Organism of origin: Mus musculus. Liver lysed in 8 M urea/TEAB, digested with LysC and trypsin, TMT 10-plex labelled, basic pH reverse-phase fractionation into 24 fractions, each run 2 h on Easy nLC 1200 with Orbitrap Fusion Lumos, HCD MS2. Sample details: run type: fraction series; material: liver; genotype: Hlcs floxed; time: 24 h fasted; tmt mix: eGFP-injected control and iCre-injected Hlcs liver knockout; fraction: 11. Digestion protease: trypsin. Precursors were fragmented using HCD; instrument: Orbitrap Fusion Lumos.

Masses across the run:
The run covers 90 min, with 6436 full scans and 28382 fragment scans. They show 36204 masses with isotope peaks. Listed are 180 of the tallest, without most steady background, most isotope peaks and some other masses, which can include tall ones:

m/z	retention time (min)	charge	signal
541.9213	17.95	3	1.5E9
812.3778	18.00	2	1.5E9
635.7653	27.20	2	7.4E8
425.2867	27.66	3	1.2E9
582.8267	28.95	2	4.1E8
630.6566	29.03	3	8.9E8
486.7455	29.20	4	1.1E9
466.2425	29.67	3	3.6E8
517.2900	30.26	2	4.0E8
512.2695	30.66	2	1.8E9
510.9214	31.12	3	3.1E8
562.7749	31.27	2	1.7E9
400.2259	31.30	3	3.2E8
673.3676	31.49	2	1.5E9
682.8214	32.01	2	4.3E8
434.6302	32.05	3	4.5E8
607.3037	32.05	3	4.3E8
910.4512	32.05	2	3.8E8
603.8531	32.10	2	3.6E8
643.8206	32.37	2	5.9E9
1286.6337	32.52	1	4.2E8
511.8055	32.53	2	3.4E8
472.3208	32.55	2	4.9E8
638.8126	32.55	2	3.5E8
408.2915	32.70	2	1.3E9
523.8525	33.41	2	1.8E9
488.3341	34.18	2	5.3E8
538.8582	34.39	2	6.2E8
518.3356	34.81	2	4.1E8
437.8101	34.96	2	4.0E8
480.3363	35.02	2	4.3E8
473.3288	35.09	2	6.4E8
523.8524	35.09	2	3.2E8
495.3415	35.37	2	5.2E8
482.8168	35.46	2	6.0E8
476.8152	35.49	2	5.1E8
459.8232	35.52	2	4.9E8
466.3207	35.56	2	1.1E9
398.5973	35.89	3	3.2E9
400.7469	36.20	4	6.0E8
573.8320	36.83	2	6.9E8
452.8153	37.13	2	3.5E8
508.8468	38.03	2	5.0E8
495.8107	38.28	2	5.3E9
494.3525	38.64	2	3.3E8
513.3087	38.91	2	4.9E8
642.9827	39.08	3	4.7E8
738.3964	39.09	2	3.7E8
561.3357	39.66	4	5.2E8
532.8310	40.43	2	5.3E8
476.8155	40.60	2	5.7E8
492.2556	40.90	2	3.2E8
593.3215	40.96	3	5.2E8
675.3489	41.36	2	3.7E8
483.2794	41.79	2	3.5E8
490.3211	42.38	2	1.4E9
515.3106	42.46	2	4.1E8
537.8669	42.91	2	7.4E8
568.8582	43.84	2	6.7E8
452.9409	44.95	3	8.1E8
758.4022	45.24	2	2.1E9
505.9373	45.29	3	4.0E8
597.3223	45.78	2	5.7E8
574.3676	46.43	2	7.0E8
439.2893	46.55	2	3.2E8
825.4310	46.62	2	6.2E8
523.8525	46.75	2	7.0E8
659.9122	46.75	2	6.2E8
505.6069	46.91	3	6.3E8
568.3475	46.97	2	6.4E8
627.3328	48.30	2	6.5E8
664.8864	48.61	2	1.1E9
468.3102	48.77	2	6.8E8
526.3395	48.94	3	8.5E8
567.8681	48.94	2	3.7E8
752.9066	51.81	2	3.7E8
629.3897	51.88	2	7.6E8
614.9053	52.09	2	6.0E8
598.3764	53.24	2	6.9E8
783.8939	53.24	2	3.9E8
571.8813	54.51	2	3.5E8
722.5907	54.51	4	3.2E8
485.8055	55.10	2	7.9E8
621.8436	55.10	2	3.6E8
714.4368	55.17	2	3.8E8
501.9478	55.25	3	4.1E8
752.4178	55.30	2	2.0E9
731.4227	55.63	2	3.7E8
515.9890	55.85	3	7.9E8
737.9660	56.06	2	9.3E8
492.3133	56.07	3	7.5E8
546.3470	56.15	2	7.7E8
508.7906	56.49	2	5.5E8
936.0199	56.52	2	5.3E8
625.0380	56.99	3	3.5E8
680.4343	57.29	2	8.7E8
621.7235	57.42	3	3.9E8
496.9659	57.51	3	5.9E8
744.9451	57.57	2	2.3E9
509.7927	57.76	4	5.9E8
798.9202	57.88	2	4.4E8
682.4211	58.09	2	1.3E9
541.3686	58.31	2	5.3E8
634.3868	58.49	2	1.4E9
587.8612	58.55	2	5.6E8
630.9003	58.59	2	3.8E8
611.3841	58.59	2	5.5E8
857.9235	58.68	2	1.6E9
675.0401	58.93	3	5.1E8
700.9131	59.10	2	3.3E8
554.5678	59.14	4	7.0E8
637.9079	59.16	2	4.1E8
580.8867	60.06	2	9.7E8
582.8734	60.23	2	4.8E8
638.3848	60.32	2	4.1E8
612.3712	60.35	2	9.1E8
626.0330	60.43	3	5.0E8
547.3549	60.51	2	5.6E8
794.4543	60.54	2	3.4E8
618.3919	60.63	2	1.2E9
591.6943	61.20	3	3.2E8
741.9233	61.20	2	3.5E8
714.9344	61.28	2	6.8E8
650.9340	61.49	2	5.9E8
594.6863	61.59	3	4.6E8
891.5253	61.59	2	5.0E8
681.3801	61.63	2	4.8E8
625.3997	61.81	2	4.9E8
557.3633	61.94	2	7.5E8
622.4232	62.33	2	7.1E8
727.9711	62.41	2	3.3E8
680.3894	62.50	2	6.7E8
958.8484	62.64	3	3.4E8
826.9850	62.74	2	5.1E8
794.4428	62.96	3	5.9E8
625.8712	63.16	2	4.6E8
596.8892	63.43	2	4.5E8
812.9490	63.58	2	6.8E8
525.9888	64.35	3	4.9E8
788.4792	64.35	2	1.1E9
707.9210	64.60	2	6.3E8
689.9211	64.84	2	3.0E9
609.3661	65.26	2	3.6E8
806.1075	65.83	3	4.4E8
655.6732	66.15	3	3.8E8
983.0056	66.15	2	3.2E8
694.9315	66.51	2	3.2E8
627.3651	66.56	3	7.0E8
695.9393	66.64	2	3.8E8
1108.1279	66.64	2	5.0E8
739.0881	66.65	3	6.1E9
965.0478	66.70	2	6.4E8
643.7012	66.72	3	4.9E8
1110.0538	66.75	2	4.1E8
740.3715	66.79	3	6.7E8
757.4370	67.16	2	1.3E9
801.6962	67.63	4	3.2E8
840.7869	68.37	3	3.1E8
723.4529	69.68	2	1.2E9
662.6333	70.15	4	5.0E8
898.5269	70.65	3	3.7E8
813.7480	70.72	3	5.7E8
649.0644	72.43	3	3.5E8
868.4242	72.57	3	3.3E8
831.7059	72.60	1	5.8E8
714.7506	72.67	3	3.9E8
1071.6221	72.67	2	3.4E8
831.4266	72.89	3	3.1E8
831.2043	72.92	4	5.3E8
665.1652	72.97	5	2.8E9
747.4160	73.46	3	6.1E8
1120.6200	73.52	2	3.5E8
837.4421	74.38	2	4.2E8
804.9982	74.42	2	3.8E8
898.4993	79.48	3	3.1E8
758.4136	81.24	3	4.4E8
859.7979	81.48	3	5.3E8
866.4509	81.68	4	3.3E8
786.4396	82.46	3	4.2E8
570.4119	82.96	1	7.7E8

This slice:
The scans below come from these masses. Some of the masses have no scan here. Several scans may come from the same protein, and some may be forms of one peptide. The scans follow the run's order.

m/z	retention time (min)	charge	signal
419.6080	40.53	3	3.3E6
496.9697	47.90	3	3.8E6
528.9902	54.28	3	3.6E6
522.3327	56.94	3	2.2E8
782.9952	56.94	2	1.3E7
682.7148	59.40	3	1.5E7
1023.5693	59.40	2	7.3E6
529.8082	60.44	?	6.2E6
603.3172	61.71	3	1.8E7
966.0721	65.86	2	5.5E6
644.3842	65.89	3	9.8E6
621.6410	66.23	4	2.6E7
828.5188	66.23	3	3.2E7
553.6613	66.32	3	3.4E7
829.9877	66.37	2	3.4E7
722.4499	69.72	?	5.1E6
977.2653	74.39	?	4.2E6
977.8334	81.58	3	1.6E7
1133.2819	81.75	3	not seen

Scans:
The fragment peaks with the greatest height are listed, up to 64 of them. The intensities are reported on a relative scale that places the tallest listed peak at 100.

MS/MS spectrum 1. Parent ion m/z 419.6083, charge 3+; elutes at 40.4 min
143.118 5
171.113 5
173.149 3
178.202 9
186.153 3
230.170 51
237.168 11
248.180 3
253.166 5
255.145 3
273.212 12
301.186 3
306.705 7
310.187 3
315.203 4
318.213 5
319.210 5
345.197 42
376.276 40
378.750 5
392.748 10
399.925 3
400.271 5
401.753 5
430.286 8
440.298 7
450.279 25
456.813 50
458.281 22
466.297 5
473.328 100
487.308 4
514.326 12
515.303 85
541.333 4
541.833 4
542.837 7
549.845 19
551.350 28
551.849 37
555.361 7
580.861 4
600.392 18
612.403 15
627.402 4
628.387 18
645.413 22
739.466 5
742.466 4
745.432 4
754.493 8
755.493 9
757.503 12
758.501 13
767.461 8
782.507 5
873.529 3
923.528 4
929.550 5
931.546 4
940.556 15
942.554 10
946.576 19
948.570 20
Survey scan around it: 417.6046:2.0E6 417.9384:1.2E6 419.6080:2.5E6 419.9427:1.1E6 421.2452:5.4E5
Fragment annotation: 376.276: y1 +K(tmt), 473.328: y2 +P, 237.168: y2++, 400.271: y5++ +GLR, 456.813: y6++ +L, 345.197: b1 +(tmt)-D, 458.281: b2 +L, 515.303: b3 +G, 628.387: b4 +L, 392.748: b5++ +R, 612.403: y3-NH3, 306.705: y3-NH3++, 782.507: y5-NH3, 767.461: b5-NH3, 430.286: a2, 487.308: a3, 600.392: a4, 143.118: int LG-CO, 171.113: int LG, 440.298: int LGLR, 230.170: intact tag
ID: (tmt)-DLGLRPK(tmt), firm
Protein: Carboxypeptidase Q (Cpq, Q9WVJ3)

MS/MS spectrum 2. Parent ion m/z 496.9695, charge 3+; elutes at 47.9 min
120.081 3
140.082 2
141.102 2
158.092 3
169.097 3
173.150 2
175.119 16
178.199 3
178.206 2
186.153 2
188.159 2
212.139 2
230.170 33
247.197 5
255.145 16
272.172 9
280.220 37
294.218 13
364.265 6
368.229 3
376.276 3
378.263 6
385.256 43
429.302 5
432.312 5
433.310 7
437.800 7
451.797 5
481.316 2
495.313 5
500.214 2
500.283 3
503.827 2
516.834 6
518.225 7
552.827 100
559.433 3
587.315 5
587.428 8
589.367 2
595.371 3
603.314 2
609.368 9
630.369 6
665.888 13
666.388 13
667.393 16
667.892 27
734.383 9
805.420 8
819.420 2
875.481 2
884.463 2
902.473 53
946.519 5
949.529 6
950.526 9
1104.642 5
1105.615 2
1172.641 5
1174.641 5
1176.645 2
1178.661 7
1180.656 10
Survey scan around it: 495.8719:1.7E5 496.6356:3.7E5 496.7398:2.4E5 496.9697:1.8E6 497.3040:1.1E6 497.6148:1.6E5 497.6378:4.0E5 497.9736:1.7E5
Fragment annotation: 175.119: y1 +R, 272.172: y2 +P, 385.256: y3 +L, 500.283: y4 +D, 587.315: y5 +S, 734.383: y6 +F, 805.420: y7 +A, 902.473: y8 +P, 587.428: b1 +(tmt)-K(tmt), 294.218: b1++, 378.263: b3++ +PA, 451.797: b4++ +F, 495.313: b5++ +S, 1104.642: b6 +D, 552.827: b6++, 609.368: b7++ +L, 158.092: y1-NH3, 255.145: y2-NH3, 368.229: y3-NH3, 884.463: y8-H2O, 559.433: a1, 141.102: int PA-CO, 169.097: int PA, 518.225: int PAFSD, 120.081: imm(F), 230.170: intact tag
ID: (tmt)-K(tmt)PAFSDLPR, firm
Protein: SH3 domain-binding protein 2 (Sh3bp2, Q06649)

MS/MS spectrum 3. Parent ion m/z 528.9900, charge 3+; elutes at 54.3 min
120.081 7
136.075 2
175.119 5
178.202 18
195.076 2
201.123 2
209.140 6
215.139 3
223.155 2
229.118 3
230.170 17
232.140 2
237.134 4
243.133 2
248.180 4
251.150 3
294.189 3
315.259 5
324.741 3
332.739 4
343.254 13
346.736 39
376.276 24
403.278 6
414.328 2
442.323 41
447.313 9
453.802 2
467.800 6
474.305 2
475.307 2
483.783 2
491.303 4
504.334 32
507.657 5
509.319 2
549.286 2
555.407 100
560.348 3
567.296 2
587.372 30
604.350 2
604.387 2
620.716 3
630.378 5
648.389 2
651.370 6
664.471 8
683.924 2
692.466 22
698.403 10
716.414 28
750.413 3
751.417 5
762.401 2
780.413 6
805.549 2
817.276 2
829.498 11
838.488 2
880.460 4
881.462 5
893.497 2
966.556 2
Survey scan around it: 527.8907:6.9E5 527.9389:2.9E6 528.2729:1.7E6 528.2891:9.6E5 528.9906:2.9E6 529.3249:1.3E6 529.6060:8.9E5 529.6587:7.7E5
Fragment annotation: 376.276: y1 +K(tmt), 447.313: y2 +A, 504.334: y3 +G, 651.370: y4 +M(ox), 780.413: y5 +E, 893.497: y6 +L, 343.254: b1 +(tmt)-I, 442.323: b2 +V, 555.407: b3 +I, 692.466: b4 +H, 346.736: b4++, 805.549: b5 +L, 403.278: b5++, 467.800: b6++ +E, 587.372: y4-CH4SO, 716.414: y5-CH4SO, 762.401: y5-H2O, 829.498: y6-CH4SO, 966.556: y7-CH4SO, 315.259: a1, 414.328: a2, 664.471: a4, 507.657: p-CH4SO+++, 215.139: int LE-CO, 223.155: int IH-CO, 243.133: int LE, 251.150: int IH, 230.170: intact tag
ID: (tmt)-IVIHLEM(ox)GAK(tmt), firm
Protein: Carboxypeptidase Q (Cpq, Q9WVJ3)

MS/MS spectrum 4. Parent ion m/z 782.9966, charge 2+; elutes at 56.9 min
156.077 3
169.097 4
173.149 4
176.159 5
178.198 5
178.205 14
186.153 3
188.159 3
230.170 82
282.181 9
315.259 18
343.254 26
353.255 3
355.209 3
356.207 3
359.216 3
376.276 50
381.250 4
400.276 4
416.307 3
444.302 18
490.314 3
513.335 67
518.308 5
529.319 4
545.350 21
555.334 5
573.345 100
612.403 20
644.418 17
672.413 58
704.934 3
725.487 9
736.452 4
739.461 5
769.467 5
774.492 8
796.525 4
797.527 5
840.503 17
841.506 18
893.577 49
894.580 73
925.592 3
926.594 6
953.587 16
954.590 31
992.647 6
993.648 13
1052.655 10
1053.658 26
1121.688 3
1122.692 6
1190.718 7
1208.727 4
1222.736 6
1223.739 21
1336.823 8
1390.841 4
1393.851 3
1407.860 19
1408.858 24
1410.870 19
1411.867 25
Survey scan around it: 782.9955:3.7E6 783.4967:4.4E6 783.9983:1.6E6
Fragment annotation: 376.276: y1 +K(tmt), 513.335: y2 +H, 612.403: y3 +V, 725.487: y4 +L, 796.525: y5 +A, 893.577: y6 +P, 992.647: y7 +V, 1121.688: y8 +E, 1222.736: y9 +T, 343.254: b1 +(tmt)-L, 444.302: b2 +T, 573.345: b3 +E, 672.413: b4 +V, 769.467: b5 +P, 840.503: b6 +A, 953.587: b7 +L, 1052.655: b8 +V, 555.334: b3-H2O, 315.259: a1, 416.307: a2, 545.350: a3, 644.418: a4, 925.592: a7, 169.097: int PA, 282.181: int PAL, 381.250: int VPAL, 518.308: int PALVH, 230.170: intact tag, 841.506: b6 isotope
ID: (tmt)-LTEVPALVHK(tmt), firm
Protein: Pregnancy zone protein (Pzp, Q61838)

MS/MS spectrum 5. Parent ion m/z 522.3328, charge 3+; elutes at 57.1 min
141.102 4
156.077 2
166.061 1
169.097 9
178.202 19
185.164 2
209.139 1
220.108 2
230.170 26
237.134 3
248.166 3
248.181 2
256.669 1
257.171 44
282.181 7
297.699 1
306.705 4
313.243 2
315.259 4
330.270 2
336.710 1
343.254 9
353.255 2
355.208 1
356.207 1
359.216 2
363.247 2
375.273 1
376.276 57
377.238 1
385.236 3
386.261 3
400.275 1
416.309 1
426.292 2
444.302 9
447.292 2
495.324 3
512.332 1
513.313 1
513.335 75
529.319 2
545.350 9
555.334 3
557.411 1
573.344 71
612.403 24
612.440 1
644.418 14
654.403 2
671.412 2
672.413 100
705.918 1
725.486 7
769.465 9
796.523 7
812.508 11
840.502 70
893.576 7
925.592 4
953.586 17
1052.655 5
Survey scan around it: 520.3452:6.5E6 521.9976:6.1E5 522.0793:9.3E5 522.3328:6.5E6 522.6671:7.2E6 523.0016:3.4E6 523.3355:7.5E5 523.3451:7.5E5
The same neutral mass as scan 4, at another charge and at about the same time. Shared peaks include scan 4's b7, b8, y1, y2, y3, y4, y5 and y6.
Fragment annotation: 376.276: y1 +K(tmt), 513.335: y2 +H, 257.171: y2++, 612.403: y3 +V, 306.705: y3++, 725.486: y4 +L, 363.247: y4++, 796.523: y5 +A, 893.576: y6 +P, 447.292: y6++, 343.254: b1 +(tmt)-L, 444.302: b2 +T, 573.344: b3 +E, 672.413: b4 +V, 769.465: b5 +P, 840.502: b6 +A, 953.586: b7 +L, 1052.655: b8 +V, 495.324: y2-H2O, 426.292: b2-H2O, 555.334: b3-H2O, 654.403: b4-H2O, 315.259: a1, 416.309: a2, 545.350: a3, 644.418: a4, 812.508: a6, 925.592: a7, 141.102: int PA-CO, 169.097: int PA, 209.139: int VH-CO, 237.134: int VH, 282.181: int PAL, 230.170: intact tag
ID: (tmt)-LTEVPALVHK(tmt), firm
Protein: Pregnancy zone protein (Pzp, Q61838)

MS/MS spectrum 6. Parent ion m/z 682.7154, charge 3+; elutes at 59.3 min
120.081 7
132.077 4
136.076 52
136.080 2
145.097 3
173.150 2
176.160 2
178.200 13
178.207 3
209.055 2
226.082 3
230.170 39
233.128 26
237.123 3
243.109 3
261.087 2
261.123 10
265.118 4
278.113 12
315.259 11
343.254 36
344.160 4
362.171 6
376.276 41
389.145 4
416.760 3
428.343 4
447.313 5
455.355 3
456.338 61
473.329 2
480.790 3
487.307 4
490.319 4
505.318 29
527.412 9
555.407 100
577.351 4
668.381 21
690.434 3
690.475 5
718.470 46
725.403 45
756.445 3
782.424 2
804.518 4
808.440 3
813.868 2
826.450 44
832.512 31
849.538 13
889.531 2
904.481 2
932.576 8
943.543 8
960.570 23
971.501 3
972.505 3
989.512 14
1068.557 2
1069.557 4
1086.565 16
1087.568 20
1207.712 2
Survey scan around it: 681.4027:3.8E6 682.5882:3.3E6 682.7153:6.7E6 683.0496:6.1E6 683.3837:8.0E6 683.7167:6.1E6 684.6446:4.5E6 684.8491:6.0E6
Fragment annotation: 376.276: y1 +K(tmt), 505.318: y2 +E, 668.381: y3 +Y, 725.403: y4 +G, 826.450: y5 +T, 989.512: y6 +Y, 1086.565: y7 +P, 343.254: b1 +(tmt)-I, 456.338: b2 +I, 555.407: b3 +V, 718.470: b4 +Y, 832.512: b5 +N, 960.570: b6 +Q, 487.307: y2-H2O, 808.440: y5-H2O, 971.501: y6-H2O, 1068.557: y7-H2O, 943.543: b6-NH3, 315.259: a1, 428.343: a2, 527.412: a3, 690.475: a4, 804.518: a5, 932.576: a6, 233.128: int PY-CO, 237.123: int YT-CO, 243.109: int NQ, 261.123: int PY, 265.118: int YT, 278.113: int YN, 344.160: int PYT-H2O, 362.171: int PYT, 136.076: imm(Y), 230.170: intact tag, 972.505: y6-H2O isotope, 1087.568: y7 isotope
ID: (tmt)-IIVYNQPYTGYEK(tmt), firm
Protein: Carboxypeptidase Q (Cpq, Q9WVJ3)
Probable second peptide in the scan: (tmt)-GLTPTGM(ox)LPSGVLSGGK(tmt) (3+), giving 490.319: y3, 577.351: y4, 690.434: y5, 756.445: b6

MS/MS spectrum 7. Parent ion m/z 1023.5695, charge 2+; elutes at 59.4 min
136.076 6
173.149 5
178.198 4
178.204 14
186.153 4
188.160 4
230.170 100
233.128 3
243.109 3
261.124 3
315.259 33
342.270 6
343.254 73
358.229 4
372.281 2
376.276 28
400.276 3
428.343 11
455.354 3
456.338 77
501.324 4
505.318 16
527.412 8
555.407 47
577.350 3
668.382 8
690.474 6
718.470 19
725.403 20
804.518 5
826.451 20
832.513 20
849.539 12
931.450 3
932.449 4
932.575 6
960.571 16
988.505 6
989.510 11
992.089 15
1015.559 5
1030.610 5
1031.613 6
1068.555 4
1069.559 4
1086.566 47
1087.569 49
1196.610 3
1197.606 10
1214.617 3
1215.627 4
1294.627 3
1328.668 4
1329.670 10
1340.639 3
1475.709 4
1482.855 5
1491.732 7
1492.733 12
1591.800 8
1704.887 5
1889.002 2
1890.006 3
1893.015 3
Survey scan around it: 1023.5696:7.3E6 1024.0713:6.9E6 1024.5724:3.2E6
The same neutral mass as scan 6, at another charge and at about the same time. The peaks in common include scan 6's b6, y1, y2, y3, y4, y5, y6 and y7.
Fragment annotation: 376.276: y1 +K(tmt), 505.318: y2 +E, 668.382: y3 +Y, 725.403: y4 +G, 826.451: y5 +T, 989.510: y6 +Y, 1086.566: y7 +P, 1214.617: y8 +Q, 1328.668: y9 +N, 1491.732: y10 +Y, 343.254: b1 +(tmt)-I, 456.338: b2 +I, 555.407: b3 +V, 718.470: b4 +Y, 832.513: b5 +N, 960.571: b6 +Q, 1068.555: y7-H2O, 1196.610: y8-H2O, 1197.606: y8-NH3, 315.259: a1, 428.343: a2, 527.412: a3, 690.474: a4, 804.518: a5, 932.575: a6, 233.128: int PY-CO, 243.109: int NQ, 261.124: int PY, 136.076: imm(Y), 230.170: intact tag, 1069.559: y7-H2O isotope, 1087.569: y7 isotope, 1492.733: y10 isotope
ID: (tmt)-IIVYNQPYTGYEK(tmt), firm
Protein: Carboxypeptidase Q (Cpq, Q9WVJ3)

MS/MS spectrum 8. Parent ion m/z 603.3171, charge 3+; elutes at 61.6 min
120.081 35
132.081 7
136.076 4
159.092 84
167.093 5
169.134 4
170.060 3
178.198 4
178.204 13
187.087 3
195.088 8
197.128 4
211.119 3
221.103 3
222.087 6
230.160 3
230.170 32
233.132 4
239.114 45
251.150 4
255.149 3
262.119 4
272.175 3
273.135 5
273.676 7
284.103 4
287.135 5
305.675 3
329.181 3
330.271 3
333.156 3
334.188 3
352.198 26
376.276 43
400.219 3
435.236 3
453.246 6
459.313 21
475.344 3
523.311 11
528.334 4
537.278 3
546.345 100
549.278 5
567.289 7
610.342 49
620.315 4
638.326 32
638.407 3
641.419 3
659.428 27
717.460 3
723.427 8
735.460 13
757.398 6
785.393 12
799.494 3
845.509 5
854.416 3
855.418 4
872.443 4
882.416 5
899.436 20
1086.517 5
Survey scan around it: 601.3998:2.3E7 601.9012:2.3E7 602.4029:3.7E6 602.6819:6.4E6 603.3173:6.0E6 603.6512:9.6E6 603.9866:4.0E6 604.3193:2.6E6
Fragment annotation: 376.276: y1 +K(tmt), 523.311: y2 +M(ox), 610.342: y3 +S, 305.675: y3++, 723.427: y4 +L, 239.114: b2 +TH, 352.198: b3 +I, 453.246: b4 +T, 567.289: b5 +N, 638.326: b6 +A, 785.393: b7 +F, 899.436: b8 +N, 459.313: y2-CH4SO, 546.345: y3-CH4SO, 273.676: y3-CH4SO++, 659.428: y4-CH4SO, 845.509: y5-CH4SO, 221.103: b2-H2O, 334.188: b3-H2O, 435.236: b4-H2O, 549.278: b5-H2O, 620.315: b6-H2O, 882.416: b8-NH3, 211.119: a2, 757.398: a7, 251.150: int HI, 262.119: int FN, 287.135: int TNA, 329.181: int ITN, 333.156: int NAF, 400.219: int ITNA, 120.081: imm(F), 159.092: imm(W), 230.170: intact tag
ID: THITNAFNWLSM(ox)K(tmt), firm
Protein: Pregnancy zone protein (Pzp, Q61838)

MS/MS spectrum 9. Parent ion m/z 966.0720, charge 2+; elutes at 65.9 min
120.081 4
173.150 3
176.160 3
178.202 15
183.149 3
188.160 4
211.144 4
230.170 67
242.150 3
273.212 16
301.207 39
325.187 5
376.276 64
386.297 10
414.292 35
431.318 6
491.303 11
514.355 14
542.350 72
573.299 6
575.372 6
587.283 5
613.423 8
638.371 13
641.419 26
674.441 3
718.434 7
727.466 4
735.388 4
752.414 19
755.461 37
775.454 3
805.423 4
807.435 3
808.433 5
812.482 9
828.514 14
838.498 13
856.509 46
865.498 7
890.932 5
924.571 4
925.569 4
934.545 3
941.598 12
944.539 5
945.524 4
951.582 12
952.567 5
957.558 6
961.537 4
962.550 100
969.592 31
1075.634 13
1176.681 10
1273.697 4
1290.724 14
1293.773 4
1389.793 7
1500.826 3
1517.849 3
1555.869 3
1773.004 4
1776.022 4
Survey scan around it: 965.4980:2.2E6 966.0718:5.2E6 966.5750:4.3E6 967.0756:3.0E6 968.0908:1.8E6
Fragment annotation: 376.276: y1 +K(tmt), 491.303: y2 +D, 638.371: y3 +F, 752.414: y4 +N, 865.498: y5 +L, 962.550: y6 +P, 1075.634: y7 +L, 1176.681: y8 +T, 1290.724: y9 +N, 1389.793: y10 +V, 1517.849: y11 +Q, 301.207: b1 +(tmt)-A, 414.292: b2 +L, 542.350: b3 +Q, 641.419: b4 +V, 755.461: b5 +N, 856.509: b6 +T, 969.592: b7 +L, 1293.773: b10 +PLN, 1555.869: b12 +FD, 735.388: y4-NH3, 944.539: y6-H2O, 945.524: y6-NH3, 1273.697: y9-NH3, 1500.826: y11-NH3, 838.498: b6-H2O, 951.582: b7-H2O, 952.567: b7-NH3, 273.212: a1, 386.297: a2, 514.355: a3, 613.423: a4, 727.466: a5, 828.514: a6, 941.598: a7, 957.558: p-NH3++, 183.149: int LP-CO, 211.144: int LP, 242.150: int LQ, 325.187: int PLN, 587.283: int PLNFD, 120.081: imm(F), 230.170: intact tag
ID: (tmt)-ALQVNTLPLNFDK(tmt), firm
Protein: Pregnancy zone protein (Pzp, Q61838)

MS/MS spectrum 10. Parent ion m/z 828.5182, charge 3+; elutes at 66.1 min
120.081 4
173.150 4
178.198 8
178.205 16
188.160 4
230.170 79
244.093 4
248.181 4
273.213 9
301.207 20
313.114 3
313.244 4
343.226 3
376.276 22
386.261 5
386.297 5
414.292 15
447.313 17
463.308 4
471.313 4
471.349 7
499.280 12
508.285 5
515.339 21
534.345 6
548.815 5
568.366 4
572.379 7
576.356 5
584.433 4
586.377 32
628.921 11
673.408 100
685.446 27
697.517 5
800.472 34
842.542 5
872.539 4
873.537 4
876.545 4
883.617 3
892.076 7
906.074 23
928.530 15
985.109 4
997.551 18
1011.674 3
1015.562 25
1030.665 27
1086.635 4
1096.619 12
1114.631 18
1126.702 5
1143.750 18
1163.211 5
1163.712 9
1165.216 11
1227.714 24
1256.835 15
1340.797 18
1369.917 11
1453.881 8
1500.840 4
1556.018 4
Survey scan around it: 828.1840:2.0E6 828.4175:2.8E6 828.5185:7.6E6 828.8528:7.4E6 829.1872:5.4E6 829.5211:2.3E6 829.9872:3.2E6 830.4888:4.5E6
Fragment annotation: 376.276: y1 +K(tmt), 447.313: y2 +A, 576.356: y3 +E, 673.408: y4 +P, 1030.665: y5 +K(tmt), 1143.750: y6 +L, 572.379: y6++, 1256.835: y7 +L, 628.921: y7++, 1369.917: y8 +L, 1556.018: y10 +SV, 842.542: y11++ +Q, 985.109: y14++ +AVD, 301.207: b1 +(tmt)-A, 414.292: b2 +L, 515.339: b3 +T, 586.377: b4 +A, 685.446: b5 +V, 800.472: b6 +D, 928.530: b7 +Q, 1015.562: b8 +S, 1114.631: b9 +V, 1227.714: b10 +L, 1340.797: b11 +L, 1453.881: b12 +L, 906.074: b13++ +K(tmt), 568.366: b4-H2O, 997.551: b8-H2O, 1096.619: b9-H2O, 273.213: a1, 386.297: a2, 1086.635: a9, 244.093: int DQ, 471.349: int LK(tmt), 584.433: int LLK(tmt), 697.517: int LLLK(tmt), 230.170: intact tag
ID: (tmt)-ALTAVDQSVLLLK(tmt)PEAK(tmt), firm
Protein: Pregnancy zone protein (Pzp, Q61838)

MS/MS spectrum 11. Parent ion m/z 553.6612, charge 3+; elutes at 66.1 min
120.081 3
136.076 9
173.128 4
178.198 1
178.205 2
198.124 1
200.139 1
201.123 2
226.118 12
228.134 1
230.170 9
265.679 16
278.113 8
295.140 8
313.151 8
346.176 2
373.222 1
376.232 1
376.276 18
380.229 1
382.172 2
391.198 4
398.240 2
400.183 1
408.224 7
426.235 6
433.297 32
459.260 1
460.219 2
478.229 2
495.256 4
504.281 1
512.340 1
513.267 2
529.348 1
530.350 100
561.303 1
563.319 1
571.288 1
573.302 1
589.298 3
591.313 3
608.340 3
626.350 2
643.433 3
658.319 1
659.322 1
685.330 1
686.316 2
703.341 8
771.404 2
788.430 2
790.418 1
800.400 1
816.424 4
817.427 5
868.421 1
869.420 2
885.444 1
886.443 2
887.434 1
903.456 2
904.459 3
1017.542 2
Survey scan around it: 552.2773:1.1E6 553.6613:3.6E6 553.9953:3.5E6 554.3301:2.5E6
Fragment annotation: 376.276: y1 +K(tmt), 433.297: y2 +G, 530.350: y3 +P, 265.679: y3++, 643.433: y4 +L, 201.123: b2 +LS, 426.235: b4 +PQ, 513.267: b5 +S, 626.350: b6 +I, 903.456: b8 +YN, 512.340: y3-H2O, 408.224: b4-H2O, 495.256: b5-H2O, 608.340: b6-H2O, 771.404: b7-H2O, 885.444: b8-H2O, 173.128: a2, 398.240: a4, 198.124: int PQ-CO, 200.139: int NL-CO, 226.118: int PQ, 228.134: int NL, 278.113: int YN, 295.140: int SPQ-H2O, 313.151: int SPQ, 391.198: int IYN, 400.183: int SPQS, 478.229: int SIYN, 504.281: int IYNL, 589.298: int PQSIY, 703.341: int PQSIYN, 136.076: imm(Y), 230.170: intact tag
ID: LSPQSIYNLLPGK(tmt), firm
Protein: Pregnancy zone protein (Pzp, Q61838)

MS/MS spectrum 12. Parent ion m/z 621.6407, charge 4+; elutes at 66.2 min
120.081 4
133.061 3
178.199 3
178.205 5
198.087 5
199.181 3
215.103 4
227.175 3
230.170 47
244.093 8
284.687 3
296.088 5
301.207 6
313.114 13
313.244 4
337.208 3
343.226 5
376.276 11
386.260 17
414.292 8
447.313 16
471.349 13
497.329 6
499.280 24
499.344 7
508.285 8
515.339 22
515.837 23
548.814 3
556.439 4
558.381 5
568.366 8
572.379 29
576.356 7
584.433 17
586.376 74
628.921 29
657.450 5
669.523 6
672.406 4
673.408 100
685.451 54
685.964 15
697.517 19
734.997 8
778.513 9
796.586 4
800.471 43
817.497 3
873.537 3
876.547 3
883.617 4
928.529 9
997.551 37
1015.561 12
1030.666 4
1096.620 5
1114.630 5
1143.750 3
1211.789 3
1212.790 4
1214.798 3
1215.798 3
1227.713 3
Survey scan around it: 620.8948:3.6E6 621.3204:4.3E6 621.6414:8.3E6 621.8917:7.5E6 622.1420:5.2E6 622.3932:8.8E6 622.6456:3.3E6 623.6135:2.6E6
Same neutral mass as scan 10, in a different charge state and at about the same time. The peaks in common include that scan's y1, y2, y3, y4, y5, y6, y6++ and y7++.
Fragment annotation: 376.276: y1 +K(tmt), 447.313: y2 +A, 576.356: y3 +E, 673.408: y4 +P, 337.208: y4++, 1030.666: y5 +K(tmt), 515.837: y5++, 1143.750: y6 +L, 572.379: y6++, 628.921: y7++ +L, 734.997: y9++ +VL, 778.513: y10++ +S, 301.207: b1 +(tmt)-A, 414.292: b2 +L, 515.339: b3 +T, 586.376: b4 +A, 685.451: b5 +V, 800.471: b6 +D, 928.529: b7 +Q, 1015.561: b8 +S, 1114.630: b9 +V, 1227.713: b10 +L, 497.329: b3-H2O, 568.366: b4-H2O, 997.551: b8-H2O, 1096.620: b9-H2O, 558.381: a4, 657.450: a5, 199.181: int LL-CO, 215.103: int VD, 227.175: int LL, 244.093: int DQ, 471.349: int LK(tmt), 584.433: int LLK(tmt), 697.517: int LLLK(tmt), 230.170: intact tag
ID: (tmt)-ALTAVDQSVLLLK(tmt)PEAK(tmt), firm
Protein: Pregnancy zone protein (Pzp, Q61838)

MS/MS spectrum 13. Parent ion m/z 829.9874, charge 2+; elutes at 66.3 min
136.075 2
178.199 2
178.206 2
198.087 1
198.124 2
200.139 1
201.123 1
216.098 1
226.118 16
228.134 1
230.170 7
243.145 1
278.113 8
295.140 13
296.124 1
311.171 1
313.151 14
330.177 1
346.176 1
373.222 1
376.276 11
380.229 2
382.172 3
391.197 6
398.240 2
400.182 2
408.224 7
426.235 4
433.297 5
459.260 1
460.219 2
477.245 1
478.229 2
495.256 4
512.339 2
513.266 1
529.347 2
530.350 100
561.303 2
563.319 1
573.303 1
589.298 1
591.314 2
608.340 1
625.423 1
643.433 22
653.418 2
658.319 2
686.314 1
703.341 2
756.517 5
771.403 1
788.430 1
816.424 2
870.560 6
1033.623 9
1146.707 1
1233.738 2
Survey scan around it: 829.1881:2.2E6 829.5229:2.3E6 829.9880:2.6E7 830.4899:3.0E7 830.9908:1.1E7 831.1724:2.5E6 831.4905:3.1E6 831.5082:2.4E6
Same neutral mass as scan 11, at another charge and at about the same time. Shared peaks include that scan's b2, b4, b5, y1, y2, y3 and y4.
Fragment annotation: 376.276: y1 +K(tmt), 433.297: y2 +G, 530.350: y3 +P, 643.433: y4 +L, 756.517: y5 +L, 870.560: y6 +N, 1033.623: y7 +Y, 1146.707: y8 +I, 1233.738: y9 +S, 201.123: b2 +LS, 426.235: b4 +PQ, 513.266: b5 +S, 512.339: y3-H2O, 625.423: y4-H2O, 408.224: b4-H2O, 495.256: b5-H2O, 608.340: b6-H2O, 771.403: b7-H2O, 398.240: a4, 198.087: int QS-H2O, 198.124: int PQ-CO, 200.139: int NL-CO, 216.098: int QS, 226.118: int PQ, 228.134: int NL, 278.113: int YN, 295.140: int SPQ-H2O, 313.151: int SPQ, 391.197: int IYN, 400.182: int SPQS, 478.229: int SIYN, 589.298: int PQSIY, 703.341: int PQSIYN, 136.075: imm(Y), 230.170: intact tag
ID: LSPQSIYNLLPGK(tmt), firm
Protein: Pregnancy zone protein (Pzp, Q61838)

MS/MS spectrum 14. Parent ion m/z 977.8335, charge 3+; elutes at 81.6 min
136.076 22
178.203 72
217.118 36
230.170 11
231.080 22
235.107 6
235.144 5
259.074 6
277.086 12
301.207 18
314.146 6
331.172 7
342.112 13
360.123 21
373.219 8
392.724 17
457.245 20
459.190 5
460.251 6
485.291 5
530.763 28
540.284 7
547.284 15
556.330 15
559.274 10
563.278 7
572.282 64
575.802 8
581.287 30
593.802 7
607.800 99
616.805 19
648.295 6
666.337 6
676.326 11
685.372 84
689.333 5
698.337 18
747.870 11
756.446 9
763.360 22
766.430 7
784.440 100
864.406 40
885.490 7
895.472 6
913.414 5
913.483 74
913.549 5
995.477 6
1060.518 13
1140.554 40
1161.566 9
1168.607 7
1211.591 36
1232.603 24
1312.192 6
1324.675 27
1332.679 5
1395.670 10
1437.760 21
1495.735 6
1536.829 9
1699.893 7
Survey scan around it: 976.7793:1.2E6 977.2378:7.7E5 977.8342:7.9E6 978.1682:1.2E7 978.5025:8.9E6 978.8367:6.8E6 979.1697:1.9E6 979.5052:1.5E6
Fragment annotation: 217.118: y2 +PT, 373.219: y3 +R, 460.251: y4 +S, 547.284: y5 +S, 676.326: y6 +E, 763.360: y7 +S, 864.406: y8 +T, 1140.554: y10 +YL, 1211.591: y11 +A, 1324.675: y12 +L, 1437.760: y13 +L, 1536.829: y14 +V, 1699.893: y15 +Y, 301.207: b1 +(tmt)-A, 485.291: b3 +PS, 556.330: b4 +A, 685.372: b5 +E, 784.440: b6 +V, 913.483: b7 +E, 1060.518: b8 +M(ox), 1161.566: b9 +T, 1232.603: b10 +A, 1395.670: b11 +Y, 766.430: b6-H2O, 895.472: b7-H2O, 1168.607: b10-CH4SO, 756.446: a6, 885.490: a7, 235.107: int AY, 259.074: int EM(ox)-H2O, 277.086: int EM(ox), 331.172: int SSR, 136.076: imm(Y), 230.170: intact tag
ID: (tmt)-APSAEVEM(ox)TAYVLLAYLTSESSRPT, firm
Protein: Pregnancy zone protein (Pzp, Q61838)

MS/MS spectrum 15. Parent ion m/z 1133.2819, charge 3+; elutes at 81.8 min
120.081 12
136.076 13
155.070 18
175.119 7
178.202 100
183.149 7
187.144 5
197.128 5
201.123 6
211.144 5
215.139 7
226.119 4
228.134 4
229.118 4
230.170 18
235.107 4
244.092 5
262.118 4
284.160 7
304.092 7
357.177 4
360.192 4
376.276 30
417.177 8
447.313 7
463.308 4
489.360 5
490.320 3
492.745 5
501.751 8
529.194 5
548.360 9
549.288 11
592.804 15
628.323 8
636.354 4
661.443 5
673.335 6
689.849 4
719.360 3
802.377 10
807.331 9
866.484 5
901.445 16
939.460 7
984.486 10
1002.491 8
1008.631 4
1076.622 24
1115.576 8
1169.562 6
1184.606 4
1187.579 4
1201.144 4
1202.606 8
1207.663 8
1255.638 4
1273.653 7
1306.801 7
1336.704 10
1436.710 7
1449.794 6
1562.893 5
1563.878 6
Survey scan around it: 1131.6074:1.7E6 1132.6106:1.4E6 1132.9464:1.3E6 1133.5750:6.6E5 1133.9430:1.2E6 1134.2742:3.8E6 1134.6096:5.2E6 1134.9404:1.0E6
Fragment annotation: 175.119: y1 +R, 866.484: y8, 1076.622: y10 +PL, 1207.663: y11 +M, 1336.704: y12 +E, 1449.794: y13 +L, 673.335: b5, 802.377: b6 +E, 901.445: b7 +V, 1002.491: b8 +T, 1115.576: b9 +L, 1202.606: b10 +S, 1273.653: b11 +A, 1436.710: b12 +Y, 984.486: b8-H2O, 1184.606: b10-H2O, 1255.638: b11-H2O, 136.076: imm(Y), 230.170: intact tag
ID: (tmt)-GGVDDEVTLSAYITIALLEMPLPVTHSAVR isolated at M+1, firm
Protein: Pregnancy zone protein (Pzp, Q61838)

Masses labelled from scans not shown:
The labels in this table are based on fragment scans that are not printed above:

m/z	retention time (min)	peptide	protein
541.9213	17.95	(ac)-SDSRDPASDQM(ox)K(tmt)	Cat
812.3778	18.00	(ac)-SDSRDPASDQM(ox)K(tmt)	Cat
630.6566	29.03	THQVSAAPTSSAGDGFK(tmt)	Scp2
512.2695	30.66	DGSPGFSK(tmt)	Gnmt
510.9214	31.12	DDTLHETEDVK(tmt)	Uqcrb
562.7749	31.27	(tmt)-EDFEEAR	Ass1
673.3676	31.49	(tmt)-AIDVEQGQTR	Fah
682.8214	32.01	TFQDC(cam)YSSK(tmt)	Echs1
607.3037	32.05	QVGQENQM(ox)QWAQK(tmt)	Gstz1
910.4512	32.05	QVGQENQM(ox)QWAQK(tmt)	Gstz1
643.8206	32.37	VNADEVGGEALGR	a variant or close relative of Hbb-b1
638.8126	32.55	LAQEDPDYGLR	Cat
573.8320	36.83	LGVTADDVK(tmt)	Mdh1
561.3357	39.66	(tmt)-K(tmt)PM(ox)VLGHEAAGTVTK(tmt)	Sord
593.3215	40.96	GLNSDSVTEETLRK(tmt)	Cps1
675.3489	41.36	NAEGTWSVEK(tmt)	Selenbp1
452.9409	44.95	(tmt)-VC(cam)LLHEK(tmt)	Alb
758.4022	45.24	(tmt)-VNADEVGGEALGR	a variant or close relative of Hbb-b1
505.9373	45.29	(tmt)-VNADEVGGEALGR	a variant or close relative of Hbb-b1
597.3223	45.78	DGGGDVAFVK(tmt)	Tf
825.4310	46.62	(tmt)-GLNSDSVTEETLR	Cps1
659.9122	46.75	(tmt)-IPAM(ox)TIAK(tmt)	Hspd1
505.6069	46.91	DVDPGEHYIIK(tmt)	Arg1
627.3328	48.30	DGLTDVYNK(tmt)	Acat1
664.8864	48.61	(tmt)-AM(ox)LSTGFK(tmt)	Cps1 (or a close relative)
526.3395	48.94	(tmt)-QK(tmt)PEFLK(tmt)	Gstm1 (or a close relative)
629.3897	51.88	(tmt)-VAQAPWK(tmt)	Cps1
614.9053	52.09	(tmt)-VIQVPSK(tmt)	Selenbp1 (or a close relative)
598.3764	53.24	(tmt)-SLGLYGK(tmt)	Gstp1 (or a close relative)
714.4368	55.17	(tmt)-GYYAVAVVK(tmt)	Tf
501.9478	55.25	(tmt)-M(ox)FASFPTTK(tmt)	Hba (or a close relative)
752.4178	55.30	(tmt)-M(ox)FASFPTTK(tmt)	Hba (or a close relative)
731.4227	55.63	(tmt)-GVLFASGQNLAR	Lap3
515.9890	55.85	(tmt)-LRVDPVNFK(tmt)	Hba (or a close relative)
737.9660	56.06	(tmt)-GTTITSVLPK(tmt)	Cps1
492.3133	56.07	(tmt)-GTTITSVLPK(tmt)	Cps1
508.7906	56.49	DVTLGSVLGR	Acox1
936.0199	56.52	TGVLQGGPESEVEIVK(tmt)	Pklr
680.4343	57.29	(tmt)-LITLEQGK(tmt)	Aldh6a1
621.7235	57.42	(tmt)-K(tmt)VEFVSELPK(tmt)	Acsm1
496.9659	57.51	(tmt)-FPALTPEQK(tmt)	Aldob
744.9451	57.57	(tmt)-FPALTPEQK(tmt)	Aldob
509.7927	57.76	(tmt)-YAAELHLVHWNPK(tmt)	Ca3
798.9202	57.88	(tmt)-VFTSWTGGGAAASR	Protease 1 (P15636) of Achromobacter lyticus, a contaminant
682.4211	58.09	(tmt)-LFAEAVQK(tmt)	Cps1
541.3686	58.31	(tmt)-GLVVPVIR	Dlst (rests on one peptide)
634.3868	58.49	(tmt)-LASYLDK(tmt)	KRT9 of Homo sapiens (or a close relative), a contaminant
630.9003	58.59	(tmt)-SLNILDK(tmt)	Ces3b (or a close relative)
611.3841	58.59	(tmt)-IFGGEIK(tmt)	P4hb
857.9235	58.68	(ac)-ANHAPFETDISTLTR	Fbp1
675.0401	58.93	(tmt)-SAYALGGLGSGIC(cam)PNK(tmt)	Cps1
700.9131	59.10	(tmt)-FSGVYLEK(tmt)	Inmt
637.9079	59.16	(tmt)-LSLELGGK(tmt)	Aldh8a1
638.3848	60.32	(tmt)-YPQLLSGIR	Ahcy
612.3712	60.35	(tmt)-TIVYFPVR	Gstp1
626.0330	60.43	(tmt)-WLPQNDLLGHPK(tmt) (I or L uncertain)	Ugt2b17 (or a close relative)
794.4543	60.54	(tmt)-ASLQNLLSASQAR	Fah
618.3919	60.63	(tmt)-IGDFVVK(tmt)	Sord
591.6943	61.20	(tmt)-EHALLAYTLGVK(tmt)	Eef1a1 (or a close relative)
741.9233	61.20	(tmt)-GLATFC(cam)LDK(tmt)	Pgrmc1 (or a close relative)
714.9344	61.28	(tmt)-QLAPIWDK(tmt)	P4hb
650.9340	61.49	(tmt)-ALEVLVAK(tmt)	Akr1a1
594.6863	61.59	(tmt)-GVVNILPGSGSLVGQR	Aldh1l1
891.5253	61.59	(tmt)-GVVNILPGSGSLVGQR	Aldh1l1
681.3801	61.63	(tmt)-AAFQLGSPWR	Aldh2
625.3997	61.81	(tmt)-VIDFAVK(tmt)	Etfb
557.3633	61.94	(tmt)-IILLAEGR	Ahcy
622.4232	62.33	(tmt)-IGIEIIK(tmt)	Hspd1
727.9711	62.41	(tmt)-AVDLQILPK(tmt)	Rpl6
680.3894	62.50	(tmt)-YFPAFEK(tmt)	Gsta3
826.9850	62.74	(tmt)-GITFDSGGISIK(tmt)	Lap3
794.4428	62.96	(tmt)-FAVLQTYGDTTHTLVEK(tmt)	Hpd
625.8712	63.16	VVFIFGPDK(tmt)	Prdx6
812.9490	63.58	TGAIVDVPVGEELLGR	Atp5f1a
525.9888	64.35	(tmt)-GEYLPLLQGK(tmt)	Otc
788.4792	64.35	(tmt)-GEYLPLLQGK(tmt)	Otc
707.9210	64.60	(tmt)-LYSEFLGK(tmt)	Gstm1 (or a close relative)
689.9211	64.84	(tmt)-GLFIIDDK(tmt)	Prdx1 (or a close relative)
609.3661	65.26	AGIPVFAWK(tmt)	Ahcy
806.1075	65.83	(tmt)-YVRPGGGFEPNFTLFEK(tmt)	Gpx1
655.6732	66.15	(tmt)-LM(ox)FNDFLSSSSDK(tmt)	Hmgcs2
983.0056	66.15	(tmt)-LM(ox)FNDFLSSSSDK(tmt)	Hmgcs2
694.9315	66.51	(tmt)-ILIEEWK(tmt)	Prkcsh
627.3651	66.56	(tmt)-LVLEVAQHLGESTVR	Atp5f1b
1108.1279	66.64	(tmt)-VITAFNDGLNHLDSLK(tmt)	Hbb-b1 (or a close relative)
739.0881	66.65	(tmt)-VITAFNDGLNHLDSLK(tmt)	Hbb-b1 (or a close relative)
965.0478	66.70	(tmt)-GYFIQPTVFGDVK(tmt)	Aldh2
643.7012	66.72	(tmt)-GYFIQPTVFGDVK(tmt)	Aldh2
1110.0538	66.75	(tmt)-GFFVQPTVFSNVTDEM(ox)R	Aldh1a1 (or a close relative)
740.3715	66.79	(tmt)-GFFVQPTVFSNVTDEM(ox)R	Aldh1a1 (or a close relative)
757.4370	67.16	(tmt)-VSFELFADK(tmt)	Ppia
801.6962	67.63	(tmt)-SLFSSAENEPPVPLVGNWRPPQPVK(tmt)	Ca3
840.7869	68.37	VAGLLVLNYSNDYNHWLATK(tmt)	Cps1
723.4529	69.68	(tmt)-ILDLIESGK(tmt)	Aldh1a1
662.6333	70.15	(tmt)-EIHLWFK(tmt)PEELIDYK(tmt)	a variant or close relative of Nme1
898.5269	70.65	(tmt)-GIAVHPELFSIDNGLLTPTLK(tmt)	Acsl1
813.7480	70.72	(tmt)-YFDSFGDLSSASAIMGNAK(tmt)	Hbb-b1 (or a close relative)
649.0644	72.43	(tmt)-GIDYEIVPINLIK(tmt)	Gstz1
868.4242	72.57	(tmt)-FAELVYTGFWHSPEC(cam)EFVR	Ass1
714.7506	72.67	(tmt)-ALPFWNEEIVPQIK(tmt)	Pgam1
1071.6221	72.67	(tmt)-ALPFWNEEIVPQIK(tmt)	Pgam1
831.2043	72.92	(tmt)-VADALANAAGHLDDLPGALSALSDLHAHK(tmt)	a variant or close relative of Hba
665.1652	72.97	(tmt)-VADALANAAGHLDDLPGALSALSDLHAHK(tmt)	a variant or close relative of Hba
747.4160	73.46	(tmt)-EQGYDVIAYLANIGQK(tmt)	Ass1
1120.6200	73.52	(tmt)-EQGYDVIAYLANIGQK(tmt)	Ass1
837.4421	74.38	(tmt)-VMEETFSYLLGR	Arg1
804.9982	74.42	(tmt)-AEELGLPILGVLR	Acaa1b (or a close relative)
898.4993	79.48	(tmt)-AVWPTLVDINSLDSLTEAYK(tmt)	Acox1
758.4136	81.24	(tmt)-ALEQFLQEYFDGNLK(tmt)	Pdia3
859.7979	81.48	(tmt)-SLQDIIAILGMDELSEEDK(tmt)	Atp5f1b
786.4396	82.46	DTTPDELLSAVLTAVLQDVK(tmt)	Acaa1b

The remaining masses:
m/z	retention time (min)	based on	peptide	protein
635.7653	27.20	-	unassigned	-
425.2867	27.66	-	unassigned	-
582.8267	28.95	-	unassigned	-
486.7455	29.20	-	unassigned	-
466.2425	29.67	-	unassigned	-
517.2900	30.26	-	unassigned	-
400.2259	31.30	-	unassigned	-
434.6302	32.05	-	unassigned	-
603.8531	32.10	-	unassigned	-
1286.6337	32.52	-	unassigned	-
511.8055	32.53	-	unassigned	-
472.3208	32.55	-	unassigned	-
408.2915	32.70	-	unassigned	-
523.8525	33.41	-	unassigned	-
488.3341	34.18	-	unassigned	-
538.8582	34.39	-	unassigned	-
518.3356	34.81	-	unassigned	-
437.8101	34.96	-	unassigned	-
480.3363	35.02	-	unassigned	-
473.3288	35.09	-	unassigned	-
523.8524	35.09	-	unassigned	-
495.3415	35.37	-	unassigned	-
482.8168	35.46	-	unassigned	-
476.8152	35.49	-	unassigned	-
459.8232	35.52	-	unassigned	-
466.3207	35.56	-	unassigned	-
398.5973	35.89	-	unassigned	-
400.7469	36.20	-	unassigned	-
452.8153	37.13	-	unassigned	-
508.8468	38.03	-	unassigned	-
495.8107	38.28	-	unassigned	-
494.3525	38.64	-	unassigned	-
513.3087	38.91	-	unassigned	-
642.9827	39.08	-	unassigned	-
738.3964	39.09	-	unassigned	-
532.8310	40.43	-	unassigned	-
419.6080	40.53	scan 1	(tmt)-DLGLRPK(tmt)	Cpq
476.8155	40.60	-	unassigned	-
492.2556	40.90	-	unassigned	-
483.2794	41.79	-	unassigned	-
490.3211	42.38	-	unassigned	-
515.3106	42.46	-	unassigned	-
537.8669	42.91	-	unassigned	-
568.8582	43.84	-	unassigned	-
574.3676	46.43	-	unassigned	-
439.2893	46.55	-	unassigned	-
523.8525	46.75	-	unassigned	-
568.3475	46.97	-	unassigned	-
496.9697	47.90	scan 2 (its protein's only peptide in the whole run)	(tmt)-K(tmt)PAFSDLPR	Sh3bp2 (rests on one peptide)
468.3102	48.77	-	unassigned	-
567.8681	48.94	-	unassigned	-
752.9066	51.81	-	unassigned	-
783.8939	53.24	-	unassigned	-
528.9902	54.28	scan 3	(tmt)-IVIHLEM(ox)GAK(tmt)	Cpq
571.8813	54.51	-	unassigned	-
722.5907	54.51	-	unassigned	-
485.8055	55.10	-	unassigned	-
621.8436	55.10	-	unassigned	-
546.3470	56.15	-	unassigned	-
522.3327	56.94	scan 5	(tmt)-LTEVPALVHK(tmt)	Pzp
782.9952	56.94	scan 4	(tmt)-LTEVPALVHK(tmt)	Pzp
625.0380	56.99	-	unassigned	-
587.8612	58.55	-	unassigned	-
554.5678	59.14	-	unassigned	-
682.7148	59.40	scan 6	(tmt)-IIVYNQPYTGYEK(tmt)	Cpq
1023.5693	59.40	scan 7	(tmt)-IIVYNQPYTGYEK(tmt)	Cpq
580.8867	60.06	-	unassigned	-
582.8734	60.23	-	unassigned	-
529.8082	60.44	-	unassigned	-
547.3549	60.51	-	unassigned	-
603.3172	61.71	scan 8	THITNAFNWLSM(ox)K(tmt)	Pzp
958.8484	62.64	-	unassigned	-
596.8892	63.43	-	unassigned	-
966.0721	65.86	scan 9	(tmt)-ALQVNTLPLNFDK(tmt)	Pzp
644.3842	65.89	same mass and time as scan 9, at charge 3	(tmt)-ALQVNTLPLNFDK(tmt)	Pzp
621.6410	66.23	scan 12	(tmt)-ALTAVDQSVLLLK(tmt)PEAK(tmt)	Pzp
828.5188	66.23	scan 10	(tmt)-ALTAVDQSVLLLK(tmt)PEAK(tmt)	Pzp
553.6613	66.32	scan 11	LSPQSIYNLLPGK(tmt)	Pzp
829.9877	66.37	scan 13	LSPQSIYNLLPGK(tmt)	Pzp
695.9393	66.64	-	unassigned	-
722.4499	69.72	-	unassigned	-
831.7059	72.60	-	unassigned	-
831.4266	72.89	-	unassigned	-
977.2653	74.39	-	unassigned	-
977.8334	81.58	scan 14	(tmt)-APSAEVEM(ox)TAYVLLAYLTSESSRPT	Pzp
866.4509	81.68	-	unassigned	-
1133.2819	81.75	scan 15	(tmt)-GGVDDEVTLSAYITIALLEMPLPVTHSAVR isolated at M+1	Pzp
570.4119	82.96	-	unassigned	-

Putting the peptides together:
- Scans 1, 3, 6 and 7: 3 peptides of Carboxypeptidase Q (Cpq, Q9WVJ3). These scans cover residues 168-180, 250-259 and 317-323 of its 470 residues.
- Scans 4, 5, 8, 9, 10, 11, 12, 13, 14 and 15: 7 peptides of Pregnancy zone protein (Pzp, Q61838). These scans cover residues 595-624, 899-908, 1074-1086, 1106-1135, 1214-1238 and 1361-1373 of its 1495 residues.